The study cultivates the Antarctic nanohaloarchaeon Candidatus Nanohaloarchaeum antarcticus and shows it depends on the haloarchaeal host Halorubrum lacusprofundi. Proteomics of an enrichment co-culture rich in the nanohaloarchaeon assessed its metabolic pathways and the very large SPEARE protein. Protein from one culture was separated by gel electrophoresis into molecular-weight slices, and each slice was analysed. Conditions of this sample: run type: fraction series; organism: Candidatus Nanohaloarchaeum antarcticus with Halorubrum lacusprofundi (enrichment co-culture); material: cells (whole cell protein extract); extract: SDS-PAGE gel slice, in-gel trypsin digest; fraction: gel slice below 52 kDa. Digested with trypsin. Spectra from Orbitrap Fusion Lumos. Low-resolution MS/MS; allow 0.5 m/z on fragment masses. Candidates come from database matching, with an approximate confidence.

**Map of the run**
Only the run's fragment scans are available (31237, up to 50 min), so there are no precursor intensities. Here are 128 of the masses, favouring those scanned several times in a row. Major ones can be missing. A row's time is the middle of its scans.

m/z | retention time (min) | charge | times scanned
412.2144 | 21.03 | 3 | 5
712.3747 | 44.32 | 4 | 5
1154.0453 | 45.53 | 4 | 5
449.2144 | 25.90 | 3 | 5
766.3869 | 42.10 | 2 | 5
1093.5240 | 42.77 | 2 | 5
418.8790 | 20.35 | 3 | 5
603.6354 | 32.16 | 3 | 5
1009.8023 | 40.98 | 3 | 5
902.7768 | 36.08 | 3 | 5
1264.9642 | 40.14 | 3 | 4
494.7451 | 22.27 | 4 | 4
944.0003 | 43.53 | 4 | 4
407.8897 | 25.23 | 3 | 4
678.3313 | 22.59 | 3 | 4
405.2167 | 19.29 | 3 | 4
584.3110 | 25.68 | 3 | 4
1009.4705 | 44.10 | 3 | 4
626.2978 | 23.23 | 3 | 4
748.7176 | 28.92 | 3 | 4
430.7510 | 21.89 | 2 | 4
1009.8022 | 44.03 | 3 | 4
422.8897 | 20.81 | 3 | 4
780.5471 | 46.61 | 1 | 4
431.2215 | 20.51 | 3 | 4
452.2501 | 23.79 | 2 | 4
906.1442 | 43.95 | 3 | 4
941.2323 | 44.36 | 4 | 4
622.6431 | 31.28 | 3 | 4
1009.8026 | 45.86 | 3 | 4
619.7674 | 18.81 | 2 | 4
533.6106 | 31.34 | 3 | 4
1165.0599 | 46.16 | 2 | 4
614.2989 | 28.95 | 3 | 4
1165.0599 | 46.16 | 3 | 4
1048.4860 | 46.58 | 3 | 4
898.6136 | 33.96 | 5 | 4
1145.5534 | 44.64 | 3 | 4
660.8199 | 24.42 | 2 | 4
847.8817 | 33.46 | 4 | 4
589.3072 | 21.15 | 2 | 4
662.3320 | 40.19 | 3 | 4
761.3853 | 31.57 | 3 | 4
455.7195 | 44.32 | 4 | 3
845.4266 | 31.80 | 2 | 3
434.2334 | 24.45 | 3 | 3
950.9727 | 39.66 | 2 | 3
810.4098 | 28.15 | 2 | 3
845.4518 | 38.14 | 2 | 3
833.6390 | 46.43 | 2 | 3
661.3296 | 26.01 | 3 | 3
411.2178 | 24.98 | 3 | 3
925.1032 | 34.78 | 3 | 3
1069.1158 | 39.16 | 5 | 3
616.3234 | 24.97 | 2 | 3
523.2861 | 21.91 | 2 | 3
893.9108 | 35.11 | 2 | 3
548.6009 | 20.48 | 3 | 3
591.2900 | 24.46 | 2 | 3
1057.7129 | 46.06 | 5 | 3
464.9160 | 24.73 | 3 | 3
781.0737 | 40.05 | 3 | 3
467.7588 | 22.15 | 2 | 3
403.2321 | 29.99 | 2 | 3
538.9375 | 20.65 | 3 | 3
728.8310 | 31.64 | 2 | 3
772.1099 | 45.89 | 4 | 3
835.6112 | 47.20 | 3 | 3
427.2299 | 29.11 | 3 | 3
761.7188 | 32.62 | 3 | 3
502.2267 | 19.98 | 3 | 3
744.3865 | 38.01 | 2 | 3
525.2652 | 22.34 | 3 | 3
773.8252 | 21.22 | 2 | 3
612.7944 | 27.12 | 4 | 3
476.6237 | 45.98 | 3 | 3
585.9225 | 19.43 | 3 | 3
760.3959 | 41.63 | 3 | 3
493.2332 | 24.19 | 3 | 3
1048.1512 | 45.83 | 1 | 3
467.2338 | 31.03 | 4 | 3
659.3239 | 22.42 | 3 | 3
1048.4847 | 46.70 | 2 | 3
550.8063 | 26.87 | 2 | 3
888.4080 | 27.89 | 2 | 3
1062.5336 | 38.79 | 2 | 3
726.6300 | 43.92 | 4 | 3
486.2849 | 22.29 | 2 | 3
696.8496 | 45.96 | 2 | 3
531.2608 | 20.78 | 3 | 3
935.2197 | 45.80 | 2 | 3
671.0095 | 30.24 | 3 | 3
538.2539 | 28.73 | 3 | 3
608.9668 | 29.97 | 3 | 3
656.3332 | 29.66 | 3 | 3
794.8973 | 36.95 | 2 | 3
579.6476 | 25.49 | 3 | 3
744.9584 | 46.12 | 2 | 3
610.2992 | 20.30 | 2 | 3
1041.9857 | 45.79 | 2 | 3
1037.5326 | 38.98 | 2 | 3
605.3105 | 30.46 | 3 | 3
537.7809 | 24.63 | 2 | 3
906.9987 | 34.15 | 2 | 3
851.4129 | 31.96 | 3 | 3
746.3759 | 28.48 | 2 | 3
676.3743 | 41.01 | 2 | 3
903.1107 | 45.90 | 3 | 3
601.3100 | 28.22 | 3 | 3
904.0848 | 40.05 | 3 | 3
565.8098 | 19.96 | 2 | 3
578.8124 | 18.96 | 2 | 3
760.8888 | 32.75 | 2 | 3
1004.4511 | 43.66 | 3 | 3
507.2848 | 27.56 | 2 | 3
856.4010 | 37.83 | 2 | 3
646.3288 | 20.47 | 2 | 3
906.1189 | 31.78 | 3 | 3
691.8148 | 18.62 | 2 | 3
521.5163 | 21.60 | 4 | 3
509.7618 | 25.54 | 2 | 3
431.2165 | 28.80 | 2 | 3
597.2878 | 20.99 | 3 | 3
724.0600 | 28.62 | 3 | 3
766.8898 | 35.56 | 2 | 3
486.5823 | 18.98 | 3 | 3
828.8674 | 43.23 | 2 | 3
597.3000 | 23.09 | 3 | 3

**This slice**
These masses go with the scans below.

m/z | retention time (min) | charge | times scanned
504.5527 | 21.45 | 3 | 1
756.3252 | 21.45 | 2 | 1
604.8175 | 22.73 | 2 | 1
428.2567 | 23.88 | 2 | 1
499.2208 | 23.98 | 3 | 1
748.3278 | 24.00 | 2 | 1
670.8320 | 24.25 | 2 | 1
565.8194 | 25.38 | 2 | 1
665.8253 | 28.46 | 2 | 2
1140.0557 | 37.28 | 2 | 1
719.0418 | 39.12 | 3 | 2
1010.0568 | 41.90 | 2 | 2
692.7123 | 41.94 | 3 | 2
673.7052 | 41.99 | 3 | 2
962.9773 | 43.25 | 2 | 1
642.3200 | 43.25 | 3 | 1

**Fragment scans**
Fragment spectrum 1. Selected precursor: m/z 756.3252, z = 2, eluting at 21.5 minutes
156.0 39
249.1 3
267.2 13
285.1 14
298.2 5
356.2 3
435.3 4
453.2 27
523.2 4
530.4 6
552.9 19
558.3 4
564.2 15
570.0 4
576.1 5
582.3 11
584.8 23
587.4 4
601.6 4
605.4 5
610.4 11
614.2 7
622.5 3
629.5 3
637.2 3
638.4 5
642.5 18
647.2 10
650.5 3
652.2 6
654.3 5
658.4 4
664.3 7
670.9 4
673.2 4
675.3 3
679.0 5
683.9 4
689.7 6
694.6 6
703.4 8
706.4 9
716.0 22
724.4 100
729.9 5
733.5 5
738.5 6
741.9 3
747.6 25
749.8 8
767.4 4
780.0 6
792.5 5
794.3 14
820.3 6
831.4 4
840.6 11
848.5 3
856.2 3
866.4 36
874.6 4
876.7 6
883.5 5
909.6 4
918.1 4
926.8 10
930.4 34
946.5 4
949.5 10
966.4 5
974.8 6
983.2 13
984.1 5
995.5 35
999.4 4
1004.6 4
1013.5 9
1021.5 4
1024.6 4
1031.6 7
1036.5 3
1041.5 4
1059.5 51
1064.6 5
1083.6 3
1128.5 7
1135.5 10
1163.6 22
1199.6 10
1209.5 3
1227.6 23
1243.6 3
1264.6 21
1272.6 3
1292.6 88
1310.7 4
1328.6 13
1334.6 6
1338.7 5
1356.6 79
Sequence: IDDM[Oxidation]RAPDEPAEH (very strong, 99%)
Peak assignments: 156.0: y(1); 267.2: y(2)-H2O; 285.1: y(2); 356.2: y(3); 435.3: y(4)-H2O; 453.2: y(4); 564.2: y(5)-H2O; 582.3: y(5); 584.8: y(10)^2+; 642.5: y(11)^2+; 647.2: b(5); 747.6: parent-H2O^2+; 794.3: y(7); 930.4: b(8); 1021.5: y(9); 1041.5: b(9)-H2O; 1059.5: b(9); 1199.6: a(11); 1209.5: b(11)-H2O; 1227.6: b(11); 1328.6: a(12); 1356.6: b(12)

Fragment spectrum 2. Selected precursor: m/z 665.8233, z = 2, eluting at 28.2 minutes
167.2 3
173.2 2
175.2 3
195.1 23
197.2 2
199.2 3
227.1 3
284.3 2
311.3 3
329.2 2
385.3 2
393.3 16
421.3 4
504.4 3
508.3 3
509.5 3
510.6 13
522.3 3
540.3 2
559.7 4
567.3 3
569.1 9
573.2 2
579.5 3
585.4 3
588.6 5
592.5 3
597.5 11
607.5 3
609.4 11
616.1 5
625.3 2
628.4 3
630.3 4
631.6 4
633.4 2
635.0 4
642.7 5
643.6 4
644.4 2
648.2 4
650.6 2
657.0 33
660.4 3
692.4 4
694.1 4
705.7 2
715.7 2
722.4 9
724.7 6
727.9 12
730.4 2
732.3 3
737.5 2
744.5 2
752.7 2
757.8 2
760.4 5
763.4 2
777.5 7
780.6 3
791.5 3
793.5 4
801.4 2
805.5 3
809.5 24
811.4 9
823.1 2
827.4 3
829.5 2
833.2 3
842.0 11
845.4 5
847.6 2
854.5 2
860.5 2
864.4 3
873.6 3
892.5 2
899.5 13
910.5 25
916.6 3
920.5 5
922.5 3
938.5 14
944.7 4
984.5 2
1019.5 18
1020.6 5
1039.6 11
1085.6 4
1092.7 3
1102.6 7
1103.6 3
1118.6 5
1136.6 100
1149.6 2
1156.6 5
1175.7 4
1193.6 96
Sequence: HGPETSLTDFAR (very strong, 99%)
Peak assignments: 167.2: a(2); 175.2: y(1); 195.1: b(2); 393.3: y(3); 421.3: b(4); 508.3: y(4); 522.3: b(5); 569.1: y(10)^2+; 597.5: y(11)^2+; 609.4: y(5); 657.0: parent-H2O^2+; 722.4: y(6) or b(7); 791.5: y(7)-H2O; 805.5: b(8)-H2O; 809.5: y(7); 892.5: y(8)-H2O; 910.5: y(8); 920.5: b(9)-H2O; 938.5: b(9); 1039.6: y(9); 1085.6: b(10); 1136.6: y(10); 1156.6: b(11); 1175.7: y(11)-H2O; 1193.6: y(11)

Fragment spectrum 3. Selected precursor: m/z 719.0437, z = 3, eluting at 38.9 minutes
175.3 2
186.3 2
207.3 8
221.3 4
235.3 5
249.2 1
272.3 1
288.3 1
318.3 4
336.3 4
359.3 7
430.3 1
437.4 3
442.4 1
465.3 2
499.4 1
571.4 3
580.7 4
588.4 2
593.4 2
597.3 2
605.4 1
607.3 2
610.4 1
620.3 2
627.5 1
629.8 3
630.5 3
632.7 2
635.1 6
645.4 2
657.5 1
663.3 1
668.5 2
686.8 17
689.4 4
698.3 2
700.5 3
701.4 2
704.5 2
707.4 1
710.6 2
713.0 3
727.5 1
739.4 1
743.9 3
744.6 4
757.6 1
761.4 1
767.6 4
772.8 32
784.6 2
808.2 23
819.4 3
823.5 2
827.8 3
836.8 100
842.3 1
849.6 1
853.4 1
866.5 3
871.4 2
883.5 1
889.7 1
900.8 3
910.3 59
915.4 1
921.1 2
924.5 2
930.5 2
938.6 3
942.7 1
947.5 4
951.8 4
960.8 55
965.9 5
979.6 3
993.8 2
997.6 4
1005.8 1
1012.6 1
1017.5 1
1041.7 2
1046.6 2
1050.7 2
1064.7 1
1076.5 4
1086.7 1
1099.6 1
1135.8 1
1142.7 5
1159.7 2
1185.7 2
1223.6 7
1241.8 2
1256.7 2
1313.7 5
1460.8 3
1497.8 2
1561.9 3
Sequence: unassigned

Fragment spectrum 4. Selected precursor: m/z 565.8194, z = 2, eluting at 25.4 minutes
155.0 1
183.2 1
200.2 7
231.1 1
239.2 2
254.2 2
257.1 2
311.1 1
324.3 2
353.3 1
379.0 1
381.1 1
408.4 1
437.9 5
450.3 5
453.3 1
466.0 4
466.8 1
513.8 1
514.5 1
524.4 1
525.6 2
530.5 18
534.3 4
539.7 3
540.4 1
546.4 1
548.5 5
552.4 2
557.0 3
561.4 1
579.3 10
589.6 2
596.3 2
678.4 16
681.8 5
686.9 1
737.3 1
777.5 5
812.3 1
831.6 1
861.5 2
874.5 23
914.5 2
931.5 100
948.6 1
Sequence: AKGPVVEAGFR (very strong, 99%)
Peak assignments: 200.2: b(2); 437.9: y(8)^2+; 450.3: y(4); 530.5: y(10)^2+; 534.3: b(6)-H2O; 557.0: parent-H2O^2+; 579.3: y(5); 678.4: y(6); 777.5: y(7); 874.5: y(8); 931.5: y(9)

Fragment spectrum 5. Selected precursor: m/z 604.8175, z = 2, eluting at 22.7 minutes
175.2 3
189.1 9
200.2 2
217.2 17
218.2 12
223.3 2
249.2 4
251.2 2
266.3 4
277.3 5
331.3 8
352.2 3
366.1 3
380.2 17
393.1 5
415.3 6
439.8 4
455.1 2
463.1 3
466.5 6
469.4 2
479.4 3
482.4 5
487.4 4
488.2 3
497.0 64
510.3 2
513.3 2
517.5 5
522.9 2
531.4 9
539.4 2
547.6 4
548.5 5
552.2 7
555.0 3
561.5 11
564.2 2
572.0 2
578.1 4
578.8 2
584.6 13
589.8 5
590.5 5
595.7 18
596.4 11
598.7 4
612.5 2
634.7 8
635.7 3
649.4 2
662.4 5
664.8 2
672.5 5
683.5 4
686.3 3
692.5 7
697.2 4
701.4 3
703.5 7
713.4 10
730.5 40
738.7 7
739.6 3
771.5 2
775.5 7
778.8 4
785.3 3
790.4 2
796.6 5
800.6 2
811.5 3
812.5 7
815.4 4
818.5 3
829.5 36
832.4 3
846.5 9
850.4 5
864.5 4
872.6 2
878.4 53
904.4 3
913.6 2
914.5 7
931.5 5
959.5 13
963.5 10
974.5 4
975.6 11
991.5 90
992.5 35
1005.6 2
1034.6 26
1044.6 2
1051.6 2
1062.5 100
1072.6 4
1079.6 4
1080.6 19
Sequence: SEYVGRGELAK (very strong, 99%)
Peak assignments: 189.1: a(2); 217.2: b(2); 218.2: y(2); 331.3: y(3); 352.2: a(3); 380.2: b(3); 479.4: b(4); 497.0: y(9)^2+; 561.5: y(10)^2+; 595.7: parent-H2O^2+; 692.5: b(6); 713.4: y(7)-NH3; 730.5: y(7); 811.5: y(8)-H2O; 812.5: y(8)-NH3; 829.5: y(8); 878.4: b(8); 975.6: y(9)-NH3; 991.5: b(9); 1034.6: a(10); 1044.6: b(10)-H2O; 1062.5: b(10)

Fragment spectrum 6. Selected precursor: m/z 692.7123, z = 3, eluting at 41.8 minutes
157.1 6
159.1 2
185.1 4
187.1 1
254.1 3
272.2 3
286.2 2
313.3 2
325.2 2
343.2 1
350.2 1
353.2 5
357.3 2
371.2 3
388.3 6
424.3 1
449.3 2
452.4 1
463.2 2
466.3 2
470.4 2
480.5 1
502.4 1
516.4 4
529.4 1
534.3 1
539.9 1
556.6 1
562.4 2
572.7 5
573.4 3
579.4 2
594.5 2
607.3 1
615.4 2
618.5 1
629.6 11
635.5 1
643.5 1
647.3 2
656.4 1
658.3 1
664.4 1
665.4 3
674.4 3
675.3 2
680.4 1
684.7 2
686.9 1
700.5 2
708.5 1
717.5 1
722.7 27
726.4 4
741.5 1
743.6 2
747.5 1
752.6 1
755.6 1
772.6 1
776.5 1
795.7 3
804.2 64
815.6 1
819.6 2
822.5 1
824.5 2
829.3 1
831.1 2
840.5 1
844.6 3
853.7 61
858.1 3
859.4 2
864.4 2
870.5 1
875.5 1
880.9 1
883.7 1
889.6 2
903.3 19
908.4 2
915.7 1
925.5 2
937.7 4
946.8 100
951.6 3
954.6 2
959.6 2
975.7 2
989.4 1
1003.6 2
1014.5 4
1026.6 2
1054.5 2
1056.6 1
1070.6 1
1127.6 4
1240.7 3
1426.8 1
Sequence: ALSVVYWLLANETLD[Carbamidomethyl]RR (weak, 45%); ALSVVYWLLANE[Carbamidomethyl]TLDRR (very weak, 10%)
The fragments leave the site open.
Peak assignments (best match): 185.1: b(2); 254.1: b(3)-H2O; 272.2: b(3); 353.2: b(4)-H2O; 371.2: b(4); 516.4: y(8)^2+; 572.7: y(9)^2+; 629.6: y(10)^2+; 722.7: y(11)^2+; 804.2: y(12)^2+; 819.6: b(7); 844.6: y(13)-H2O^2+; 853.7: y(13)^2+; 903.3: y(14)^2+; 937.7: y(15)-H2O^2+; 946.8: y(15)^2+; 951.6: b(16)^2+; 1014.5: y(8)-NH3; 1127.6: y(9)-NH3; 1240.7: y(10)-NH3

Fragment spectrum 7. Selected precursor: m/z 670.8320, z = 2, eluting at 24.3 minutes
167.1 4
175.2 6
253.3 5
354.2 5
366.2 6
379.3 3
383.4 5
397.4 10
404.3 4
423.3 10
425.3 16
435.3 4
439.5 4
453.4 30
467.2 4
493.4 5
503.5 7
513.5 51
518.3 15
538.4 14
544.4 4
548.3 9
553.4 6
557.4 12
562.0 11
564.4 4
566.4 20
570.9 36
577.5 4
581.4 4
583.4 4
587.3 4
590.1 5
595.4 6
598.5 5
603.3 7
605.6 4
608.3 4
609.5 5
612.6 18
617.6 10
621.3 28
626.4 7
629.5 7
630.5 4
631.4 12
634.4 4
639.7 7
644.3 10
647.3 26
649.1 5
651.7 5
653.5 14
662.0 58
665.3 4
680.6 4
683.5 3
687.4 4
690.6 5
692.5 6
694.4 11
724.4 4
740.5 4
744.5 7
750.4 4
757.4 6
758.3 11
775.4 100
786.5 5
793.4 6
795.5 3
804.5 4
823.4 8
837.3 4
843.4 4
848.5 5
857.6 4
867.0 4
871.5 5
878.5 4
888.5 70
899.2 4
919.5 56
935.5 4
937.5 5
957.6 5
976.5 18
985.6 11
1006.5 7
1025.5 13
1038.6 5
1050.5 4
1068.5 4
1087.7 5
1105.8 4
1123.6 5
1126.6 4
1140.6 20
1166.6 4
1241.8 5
Sequence: VTDHIQENTQR (very strong, 99%)
Peak assignments: 175.2: y(1); 404.3: y(3); 425.3: a(4); 435.3: b(4)-H2O; 453.4: b(4); 513.5: y(8)^2+; 518.3: y(4); 538.4: a(5); 548.3: b(5)-H2O; 562.0: y(9)-H2O^2+; 566.4: b(5); 570.9: y(9)^2+; 621.3: y(10)^2+; 647.3: y(5); 662.0: parent-H2O^2+; 694.4: b(6); 757.4: y(6)-H2O; 758.3: y(6)-NH3; 775.4: y(6); 795.5: a(7); 823.4: b(7); 871.5: y(7)-NH3; 888.5: y(7); 919.5: b(8)-H2O; 937.5: b(8); 1025.5: y(8); 1038.6: b(9); 1123.6: y(9)-NH3; 1140.6: y(9); 1166.6: b(10)

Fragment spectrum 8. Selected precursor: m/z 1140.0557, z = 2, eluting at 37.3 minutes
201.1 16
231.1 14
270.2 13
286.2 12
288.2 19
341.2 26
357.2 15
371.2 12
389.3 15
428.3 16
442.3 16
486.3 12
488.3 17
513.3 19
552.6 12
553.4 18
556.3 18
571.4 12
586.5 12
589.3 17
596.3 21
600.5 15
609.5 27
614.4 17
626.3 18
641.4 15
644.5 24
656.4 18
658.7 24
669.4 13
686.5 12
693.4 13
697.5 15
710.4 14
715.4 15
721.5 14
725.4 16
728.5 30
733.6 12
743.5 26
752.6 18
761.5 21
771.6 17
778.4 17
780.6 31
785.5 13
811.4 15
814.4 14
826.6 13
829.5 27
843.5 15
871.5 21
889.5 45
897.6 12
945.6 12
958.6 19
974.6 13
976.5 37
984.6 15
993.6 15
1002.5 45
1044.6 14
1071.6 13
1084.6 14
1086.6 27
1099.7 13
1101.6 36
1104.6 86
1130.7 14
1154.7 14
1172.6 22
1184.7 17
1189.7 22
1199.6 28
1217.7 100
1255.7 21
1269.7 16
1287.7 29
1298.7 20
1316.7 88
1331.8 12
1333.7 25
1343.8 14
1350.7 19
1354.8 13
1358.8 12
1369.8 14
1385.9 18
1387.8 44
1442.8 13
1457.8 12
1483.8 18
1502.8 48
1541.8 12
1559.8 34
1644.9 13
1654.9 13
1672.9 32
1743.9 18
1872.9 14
Sequence: SKPAGDTATFQIVADGLAESAET (very strong, 99%)
Peak assignments: 231.1: y(2)-H2O; 556.3: b(6); 589.3: y(6)-H2O; 609.5: b(12)^2+; 710.4: b(8)-H2O; 728.5: b(8); 780.6: b(16)^2+; 811.4: b(9)-H2O; 829.5: b(9); 958.6: b(10)-H2O; 976.5: b(10); 1044.6: y(11)-H2O; 1086.6: b(11)-H2O; 1104.6: b(11); 1189.7: a(12); 1199.6: b(12)-H2O; 1217.7: b(12); 1298.7: b(13)-H2O; 1316.7: b(13); 1369.8: b(14)-H2O; 1387.8: b(14); 1502.8: b(15); 1541.8: b(16)-H2O; 1559.8: b(16); 1644.9: a(17); 1654.9: b(17)-H2O; 1672.9: b(17); 1743.9: b(18); 1872.9: b(19)

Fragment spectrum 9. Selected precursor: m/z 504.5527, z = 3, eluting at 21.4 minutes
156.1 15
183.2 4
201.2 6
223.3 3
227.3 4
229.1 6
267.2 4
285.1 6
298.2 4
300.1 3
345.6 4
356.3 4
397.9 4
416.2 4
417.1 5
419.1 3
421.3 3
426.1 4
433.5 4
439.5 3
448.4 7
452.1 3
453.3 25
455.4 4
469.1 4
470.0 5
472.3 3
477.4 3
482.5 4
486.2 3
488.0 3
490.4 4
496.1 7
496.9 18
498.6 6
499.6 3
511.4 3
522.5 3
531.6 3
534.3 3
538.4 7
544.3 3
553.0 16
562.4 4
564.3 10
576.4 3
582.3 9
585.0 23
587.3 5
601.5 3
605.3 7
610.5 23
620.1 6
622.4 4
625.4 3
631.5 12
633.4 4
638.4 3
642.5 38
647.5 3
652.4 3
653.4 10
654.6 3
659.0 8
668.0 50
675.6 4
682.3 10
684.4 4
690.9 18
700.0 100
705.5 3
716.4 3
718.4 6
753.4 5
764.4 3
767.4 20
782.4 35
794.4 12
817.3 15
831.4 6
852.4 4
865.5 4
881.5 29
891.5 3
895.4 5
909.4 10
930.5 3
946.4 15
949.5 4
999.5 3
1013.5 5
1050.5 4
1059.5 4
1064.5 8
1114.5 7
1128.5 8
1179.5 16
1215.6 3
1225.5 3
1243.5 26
Same neutral mass as scan 1, at another charge and at about the same time. Shared peaks include scan 1's y(1), y(2), y(3), y(4), y(5), y(7), y(10)^2+ and y(11)^2+.
Sequence: IDDM[Oxidation]RAPDEPAEH (very strong, 99%)
Peak assignments: 156.1: y(1); 201.2: a(2); 229.1: b(2); 267.2: y(2)-H2O; 285.1: y(2); 356.3: y(3); 397.9: y(7)^2+; 453.3: y(4); 511.4: y(9)^2+; 564.3: y(5)-H2O; 582.3: y(5); 585.0: y(10)^2+; 642.5: y(11)^2+; 690.9: y(12)-H2O^2+; 700.0: y(12)^2+; 718.4: b(6); 794.4: y(7); 865.5: y(8); 930.5: b(8); 1059.5: b(9)

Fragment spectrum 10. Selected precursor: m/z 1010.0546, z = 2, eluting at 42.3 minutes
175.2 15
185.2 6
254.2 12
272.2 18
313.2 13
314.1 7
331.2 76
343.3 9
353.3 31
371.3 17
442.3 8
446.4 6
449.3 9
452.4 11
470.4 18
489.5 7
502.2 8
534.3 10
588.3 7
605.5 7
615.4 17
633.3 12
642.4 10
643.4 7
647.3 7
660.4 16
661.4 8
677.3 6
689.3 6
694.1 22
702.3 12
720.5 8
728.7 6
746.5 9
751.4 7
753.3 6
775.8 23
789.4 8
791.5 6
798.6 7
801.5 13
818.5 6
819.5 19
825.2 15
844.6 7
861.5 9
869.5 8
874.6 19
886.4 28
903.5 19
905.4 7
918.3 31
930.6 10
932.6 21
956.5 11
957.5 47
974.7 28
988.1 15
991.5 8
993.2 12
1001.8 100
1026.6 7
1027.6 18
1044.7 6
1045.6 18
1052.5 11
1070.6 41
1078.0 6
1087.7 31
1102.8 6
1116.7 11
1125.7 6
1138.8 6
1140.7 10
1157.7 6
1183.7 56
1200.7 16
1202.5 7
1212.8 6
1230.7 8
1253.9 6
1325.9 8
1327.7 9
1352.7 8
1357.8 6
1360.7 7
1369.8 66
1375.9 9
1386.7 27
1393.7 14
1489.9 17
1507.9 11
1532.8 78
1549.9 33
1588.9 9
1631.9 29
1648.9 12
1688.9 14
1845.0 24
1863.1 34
Sequence: ALSVVYWLLANETLDRR (very strong, 99%)
Peak assignments: 175.2: y(1); 185.2: b(2); 254.2: b(3)-H2O; 272.2: b(3); 313.2: y(2)-H2O; 331.2: y(2); 343.3: a(4); 353.3: b(4)-H2O; 371.3: b(4); 442.3: a(5); 446.4: y(3); 452.4: b(5)-H2O; 470.4: b(5); 605.5: a(6); 615.4: b(6)-H2O; 633.3: b(6); 642.4: y(5)-H2O; 660.4: y(5); 661.4: y(5) M+1; 694.1: y(11)^2+; 775.8: y(12)^2+; 789.4: y(6); 791.5: a(7); 801.5: b(7)-H2O; 819.5: b(7); 825.2: y(13)^2+; 874.6: y(14)^2+; 886.4: y(7)-NH3; 903.5: y(7); 918.3: y(15)^2+; 932.6: b(8); 956.5: y(8)-H2O; 957.5: y(8)-NH3; 974.7: y(8) or y(16)^2+; 1027.6: b(9)-H2O; 1045.6: b(9); 1070.6: y(9)-NH3; 1087.7: y(9); 1116.7: b(10); 1183.7: y(10)-NH3; 1200.7: y(10); 1212.8: b(11)-H2O; 1230.7: b(11); 1369.8: y(11)-NH3; 1386.7: y(11); 1532.8: y(12)-NH3; 1549.9: y(12); 1631.9: y(13)-NH3; 1648.9: y(13); 1688.9: b(15); 1845.0: b(16)

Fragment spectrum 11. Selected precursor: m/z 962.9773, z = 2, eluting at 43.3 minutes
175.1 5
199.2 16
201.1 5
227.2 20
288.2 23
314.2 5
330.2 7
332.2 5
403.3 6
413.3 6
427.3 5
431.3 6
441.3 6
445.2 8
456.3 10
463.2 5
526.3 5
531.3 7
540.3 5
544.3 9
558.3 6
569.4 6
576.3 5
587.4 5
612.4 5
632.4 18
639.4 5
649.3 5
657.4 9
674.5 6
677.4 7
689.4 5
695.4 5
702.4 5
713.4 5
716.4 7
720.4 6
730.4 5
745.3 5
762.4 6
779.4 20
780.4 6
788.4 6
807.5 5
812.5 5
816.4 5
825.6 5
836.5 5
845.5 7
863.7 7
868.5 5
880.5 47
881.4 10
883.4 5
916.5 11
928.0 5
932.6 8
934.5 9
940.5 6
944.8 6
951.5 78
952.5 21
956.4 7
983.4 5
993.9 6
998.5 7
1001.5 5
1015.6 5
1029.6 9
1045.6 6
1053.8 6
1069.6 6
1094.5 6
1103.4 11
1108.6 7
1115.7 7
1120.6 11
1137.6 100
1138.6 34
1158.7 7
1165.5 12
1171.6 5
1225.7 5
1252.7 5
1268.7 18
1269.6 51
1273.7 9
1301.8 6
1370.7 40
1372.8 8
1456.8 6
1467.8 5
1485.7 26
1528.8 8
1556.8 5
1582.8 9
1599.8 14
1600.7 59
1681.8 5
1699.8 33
Sequence: LLVDDTMWATFTQDLR (very strong, 99%)
Peak assignments: 175.1: y(1); 199.2: a(2); 227.2: b(2); 288.2: y(2); 403.3: y(3); 413.3: a(4); 441.3: b(4); 531.3: y(4); 569.4: y(9)^2+; 632.4: y(5); 639.4: b(6)-H2O; 657.4: b(6); 762.4: y(6)-NH3; 779.4: y(6); 780.4: y(6) M+1; 788.4: b(7); 880.5: y(7); 881.4: y(7) M+1; 934.5: y(8)-NH3; 951.5: y(8); 952.5: y(8) M+1; 1045.6: b(9); 1120.6: y(9)-NH3; 1137.6: y(9); 1138.6: y(9) M+1; 1268.7: y(10); 1467.8: y(12)-NH3; 1582.8: y(13)-NH3; 1599.8: y(13); 1681.8: y(14)-NH3

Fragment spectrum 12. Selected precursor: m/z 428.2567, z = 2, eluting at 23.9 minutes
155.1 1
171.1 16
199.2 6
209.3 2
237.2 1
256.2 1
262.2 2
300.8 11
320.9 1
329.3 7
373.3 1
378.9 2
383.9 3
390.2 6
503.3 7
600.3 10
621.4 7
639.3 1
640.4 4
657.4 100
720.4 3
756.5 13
Sequence: VVGPIQSR (very strong, 99%)
Peak assignments: 171.1: a(2); 199.2: b(2); 256.2: b(3); 262.2: y(2); 300.8: y(5)^2+; 329.3: y(6)^2+; 390.2: y(3); 503.3: y(4); 600.3: y(5); 639.3: y(6)-H2O; 640.4: y(6)-NH3; 657.4: y(6); 756.5: y(7)

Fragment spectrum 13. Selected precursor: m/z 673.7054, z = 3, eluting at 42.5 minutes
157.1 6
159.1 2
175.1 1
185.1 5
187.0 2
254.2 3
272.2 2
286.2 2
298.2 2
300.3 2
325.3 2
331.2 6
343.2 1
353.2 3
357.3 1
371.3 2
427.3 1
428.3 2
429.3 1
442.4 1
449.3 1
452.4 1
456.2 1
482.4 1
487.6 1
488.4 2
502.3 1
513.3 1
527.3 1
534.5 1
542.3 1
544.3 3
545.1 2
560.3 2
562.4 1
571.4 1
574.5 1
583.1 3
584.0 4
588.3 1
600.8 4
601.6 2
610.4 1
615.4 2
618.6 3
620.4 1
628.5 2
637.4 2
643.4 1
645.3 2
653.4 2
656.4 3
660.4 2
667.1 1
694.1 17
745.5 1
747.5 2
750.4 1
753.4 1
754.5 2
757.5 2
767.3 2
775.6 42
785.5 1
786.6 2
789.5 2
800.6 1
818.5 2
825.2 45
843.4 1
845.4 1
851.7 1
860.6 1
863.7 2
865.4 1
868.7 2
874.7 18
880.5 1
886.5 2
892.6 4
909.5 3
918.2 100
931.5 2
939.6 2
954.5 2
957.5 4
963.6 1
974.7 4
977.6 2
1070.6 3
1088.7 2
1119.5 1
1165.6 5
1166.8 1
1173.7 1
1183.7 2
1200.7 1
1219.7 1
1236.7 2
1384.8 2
The same neutral mass as scan 10, at another charge and at about the same time. The peaks in common include that scan's b(3), b(4), y(2), y(11)^2+, y(12)^2+, y(13)^2+, y(14)^2+ and y(15)^2+.
Sequence: ALSVVYWLLANETLDRR (very strong, 99%)
Peak assignments: 185.1: b(2); 254.2: b(3)-H2O; 272.2: b(3); 331.2: y(2); 353.2: b(4)-H2O; 371.3: b(4); 544.3: y(9)^2+; 600.8: y(10)^2+; 694.1: y(11)^2+; 775.6: y(12)^2+; 825.2: y(13)^2+; 874.7: y(14)^2+; 886.5: y(7)-NH3; 918.2: y(15)^2+; 957.5: y(8)-NH3; 1070.6: y(9)-NH3

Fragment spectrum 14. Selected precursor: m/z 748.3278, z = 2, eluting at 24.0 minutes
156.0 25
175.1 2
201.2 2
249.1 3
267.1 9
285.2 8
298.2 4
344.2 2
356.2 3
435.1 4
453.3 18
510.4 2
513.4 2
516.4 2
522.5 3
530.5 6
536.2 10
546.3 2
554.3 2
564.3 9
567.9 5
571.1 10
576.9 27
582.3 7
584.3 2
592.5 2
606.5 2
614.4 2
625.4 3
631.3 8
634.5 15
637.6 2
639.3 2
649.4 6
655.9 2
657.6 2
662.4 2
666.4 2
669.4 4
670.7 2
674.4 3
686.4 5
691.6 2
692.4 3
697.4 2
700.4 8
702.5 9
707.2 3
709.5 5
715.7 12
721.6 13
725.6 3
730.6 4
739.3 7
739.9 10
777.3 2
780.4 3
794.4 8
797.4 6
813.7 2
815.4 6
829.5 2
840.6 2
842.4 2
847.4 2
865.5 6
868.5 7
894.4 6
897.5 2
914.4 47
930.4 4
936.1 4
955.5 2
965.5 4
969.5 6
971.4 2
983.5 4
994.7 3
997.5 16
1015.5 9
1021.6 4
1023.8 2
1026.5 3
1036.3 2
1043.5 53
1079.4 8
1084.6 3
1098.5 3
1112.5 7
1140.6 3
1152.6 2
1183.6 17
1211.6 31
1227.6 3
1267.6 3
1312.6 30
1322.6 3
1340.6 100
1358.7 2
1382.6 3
Relative to scan 1, the neutral mass is about 15.99 Da lighter. The peaks in common include scan 1's y(1), y(2), y(3), y(4), y(5), y(7) and y(9). Moved by the same mass: scan 1's b(5) to 631.3, b(8) to 914.4, b(9) to 1043.5, b(11) to 1211.6, b(12) to 1340.6.
Sequence: IDDMRAPDEPAEH (very strong, 99%)
Peak assignments: 156.0: y(1); 201.2: a(2); 267.1: y(2)-H2O; 285.2: y(2); 344.2: b(3); 356.2: y(3); 453.3: y(4); 564.3: y(5)-H2O; 571.1: b(10)^2+; 576.9: y(10)^2+; 582.3: y(5); 614.4: b(5)-NH3; 631.3: b(5); 634.5: y(11)^2+; 674.4: a(6); 702.5: b(6); 794.4: y(7); 847.4: y(8)-H2O; 865.5: y(8); 914.4: b(8); 1015.5: a(9); 1021.6: y(9); 1026.5: b(9)-NH3; 1043.5: b(9); 1140.6: b(10); 1183.6: a(11); 1211.6: b(11); 1267.6: y(11); 1312.6: a(12); 1322.6: b(12)-H2O; 1340.6: b(12); 1382.6: y(12)

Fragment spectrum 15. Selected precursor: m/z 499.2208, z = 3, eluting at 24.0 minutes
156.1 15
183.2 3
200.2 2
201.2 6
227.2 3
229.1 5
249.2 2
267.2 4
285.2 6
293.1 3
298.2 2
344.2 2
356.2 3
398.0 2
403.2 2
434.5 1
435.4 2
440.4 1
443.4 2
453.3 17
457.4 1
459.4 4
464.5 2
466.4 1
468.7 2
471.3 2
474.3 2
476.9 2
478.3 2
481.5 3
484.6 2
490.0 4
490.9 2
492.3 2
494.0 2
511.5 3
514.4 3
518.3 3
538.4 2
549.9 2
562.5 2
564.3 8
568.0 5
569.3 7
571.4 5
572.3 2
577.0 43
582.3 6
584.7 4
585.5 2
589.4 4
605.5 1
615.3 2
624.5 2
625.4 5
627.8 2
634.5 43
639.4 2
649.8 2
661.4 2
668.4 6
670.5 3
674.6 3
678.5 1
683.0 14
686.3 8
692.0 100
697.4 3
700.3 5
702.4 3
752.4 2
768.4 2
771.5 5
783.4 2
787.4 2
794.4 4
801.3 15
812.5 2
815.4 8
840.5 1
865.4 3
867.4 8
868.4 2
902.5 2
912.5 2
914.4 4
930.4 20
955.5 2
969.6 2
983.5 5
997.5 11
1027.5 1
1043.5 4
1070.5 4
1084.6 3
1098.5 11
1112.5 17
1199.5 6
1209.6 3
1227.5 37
The same neutral mass as scan 14, in a different charge state and at about the same time. Recurring here: scan 14's y(2), y(3), y(4), y(5), y(7), y(8), y(10)^2+ and y(11)^2+.
Sequence: IDDMRAPDEPAEH (very strong, 99%)
Peak assignments: 156.1: y(1); 201.2: a(2); 229.1: b(2); 267.2: y(2)-H2O; 285.2: y(2); 356.2: y(3); 453.3: y(4); 511.5: y(9)^2+; 564.3: y(5)-H2O; 577.0: y(10)^2+; 582.3: y(5); 634.5: y(11)^2+; 683.0: y(12)-H2O^2+; 692.0: y(12)^2+; 697.4: y(6); 702.4: b(6); 794.4: y(7); 865.4: y(8); 914.4: b(8); 1043.5: b(9)

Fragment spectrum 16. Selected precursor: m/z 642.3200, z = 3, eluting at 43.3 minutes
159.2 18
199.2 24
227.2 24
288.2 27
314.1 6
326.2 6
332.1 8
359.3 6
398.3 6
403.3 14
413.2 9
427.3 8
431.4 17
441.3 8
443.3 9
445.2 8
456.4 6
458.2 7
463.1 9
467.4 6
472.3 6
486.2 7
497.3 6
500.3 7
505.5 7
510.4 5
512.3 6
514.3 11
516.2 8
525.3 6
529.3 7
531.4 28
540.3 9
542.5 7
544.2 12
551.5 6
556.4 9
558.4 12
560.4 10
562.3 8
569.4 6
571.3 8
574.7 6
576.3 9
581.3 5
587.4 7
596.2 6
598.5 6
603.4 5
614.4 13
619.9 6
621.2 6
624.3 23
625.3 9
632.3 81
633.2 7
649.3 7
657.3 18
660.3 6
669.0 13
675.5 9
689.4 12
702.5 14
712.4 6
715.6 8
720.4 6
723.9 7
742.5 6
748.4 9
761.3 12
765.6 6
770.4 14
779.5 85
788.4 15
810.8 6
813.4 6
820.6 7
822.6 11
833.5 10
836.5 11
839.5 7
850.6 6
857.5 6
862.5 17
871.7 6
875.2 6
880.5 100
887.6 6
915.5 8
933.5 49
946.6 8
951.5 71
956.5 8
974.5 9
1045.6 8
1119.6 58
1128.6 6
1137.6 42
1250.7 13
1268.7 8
Same neutral mass as scan 11, in a different charge state and at about the same time. Shared peaks include that scan's y(4), y(5), y(6), y(7), y(8), y(9), y(9)^2+ and y(10).
Sequence: LLVDDTMWATFTQDLR (very strong, 99%)
Peak assignments: 159.2: W immonium; 199.2: a(2); 227.2: b(2); 288.2: y(2); 326.2: b(3); 403.3: y(3); 441.3: b(4); 514.3: b(9)-H2O^2+ or y(4)-NH3; 531.4: y(4); 556.4: b(5); 560.4: y(9)-H2O^2+; 569.4: y(9)^2+; 614.4: y(5)-H2O; 632.3: y(5); 633.2: y(5) M+1; 657.3: b(6); 770.4: b(7)-H2O; 779.5: y(6); 788.4: b(7); 862.5: y(7)-H2O; 880.5: y(7); 951.5: y(8); 956.5: b(8)-H2O; 974.5: b(8); 1045.6: b(9); 1128.6: b(10)-H2O; 1137.6: y(9); 1268.7: y(10)

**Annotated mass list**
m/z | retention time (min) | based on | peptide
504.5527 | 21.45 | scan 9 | IDDM[Oxidation]RAPDEPAEH
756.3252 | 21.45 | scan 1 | IDDM[Oxidation]RAPDEPAEH
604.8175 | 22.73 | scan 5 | SEYVGRGELAK
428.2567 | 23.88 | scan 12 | VVGPIQSR
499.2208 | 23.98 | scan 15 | IDDMRAPDEPAEH
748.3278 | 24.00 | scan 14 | IDDMRAPDEPAEH
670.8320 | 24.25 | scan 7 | VTDHIQENTQR
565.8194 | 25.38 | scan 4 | AKGPVVEAGFR
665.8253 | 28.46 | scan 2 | HGPETSLTDFAR
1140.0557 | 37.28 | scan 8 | SKPAGDTATFQIVADGLAESAET
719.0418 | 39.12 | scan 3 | unknown
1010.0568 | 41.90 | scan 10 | ALSVVYWLLANETLDRR
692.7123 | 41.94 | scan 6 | ALSVVYWLLANETLD[Carbamidomethyl]RR (only a guess)
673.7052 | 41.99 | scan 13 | ALSVVYWLLANETLDRR
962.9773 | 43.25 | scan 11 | LLVDDTMWATFTQDLR
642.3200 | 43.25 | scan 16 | LLVDDTMWATFTQDLR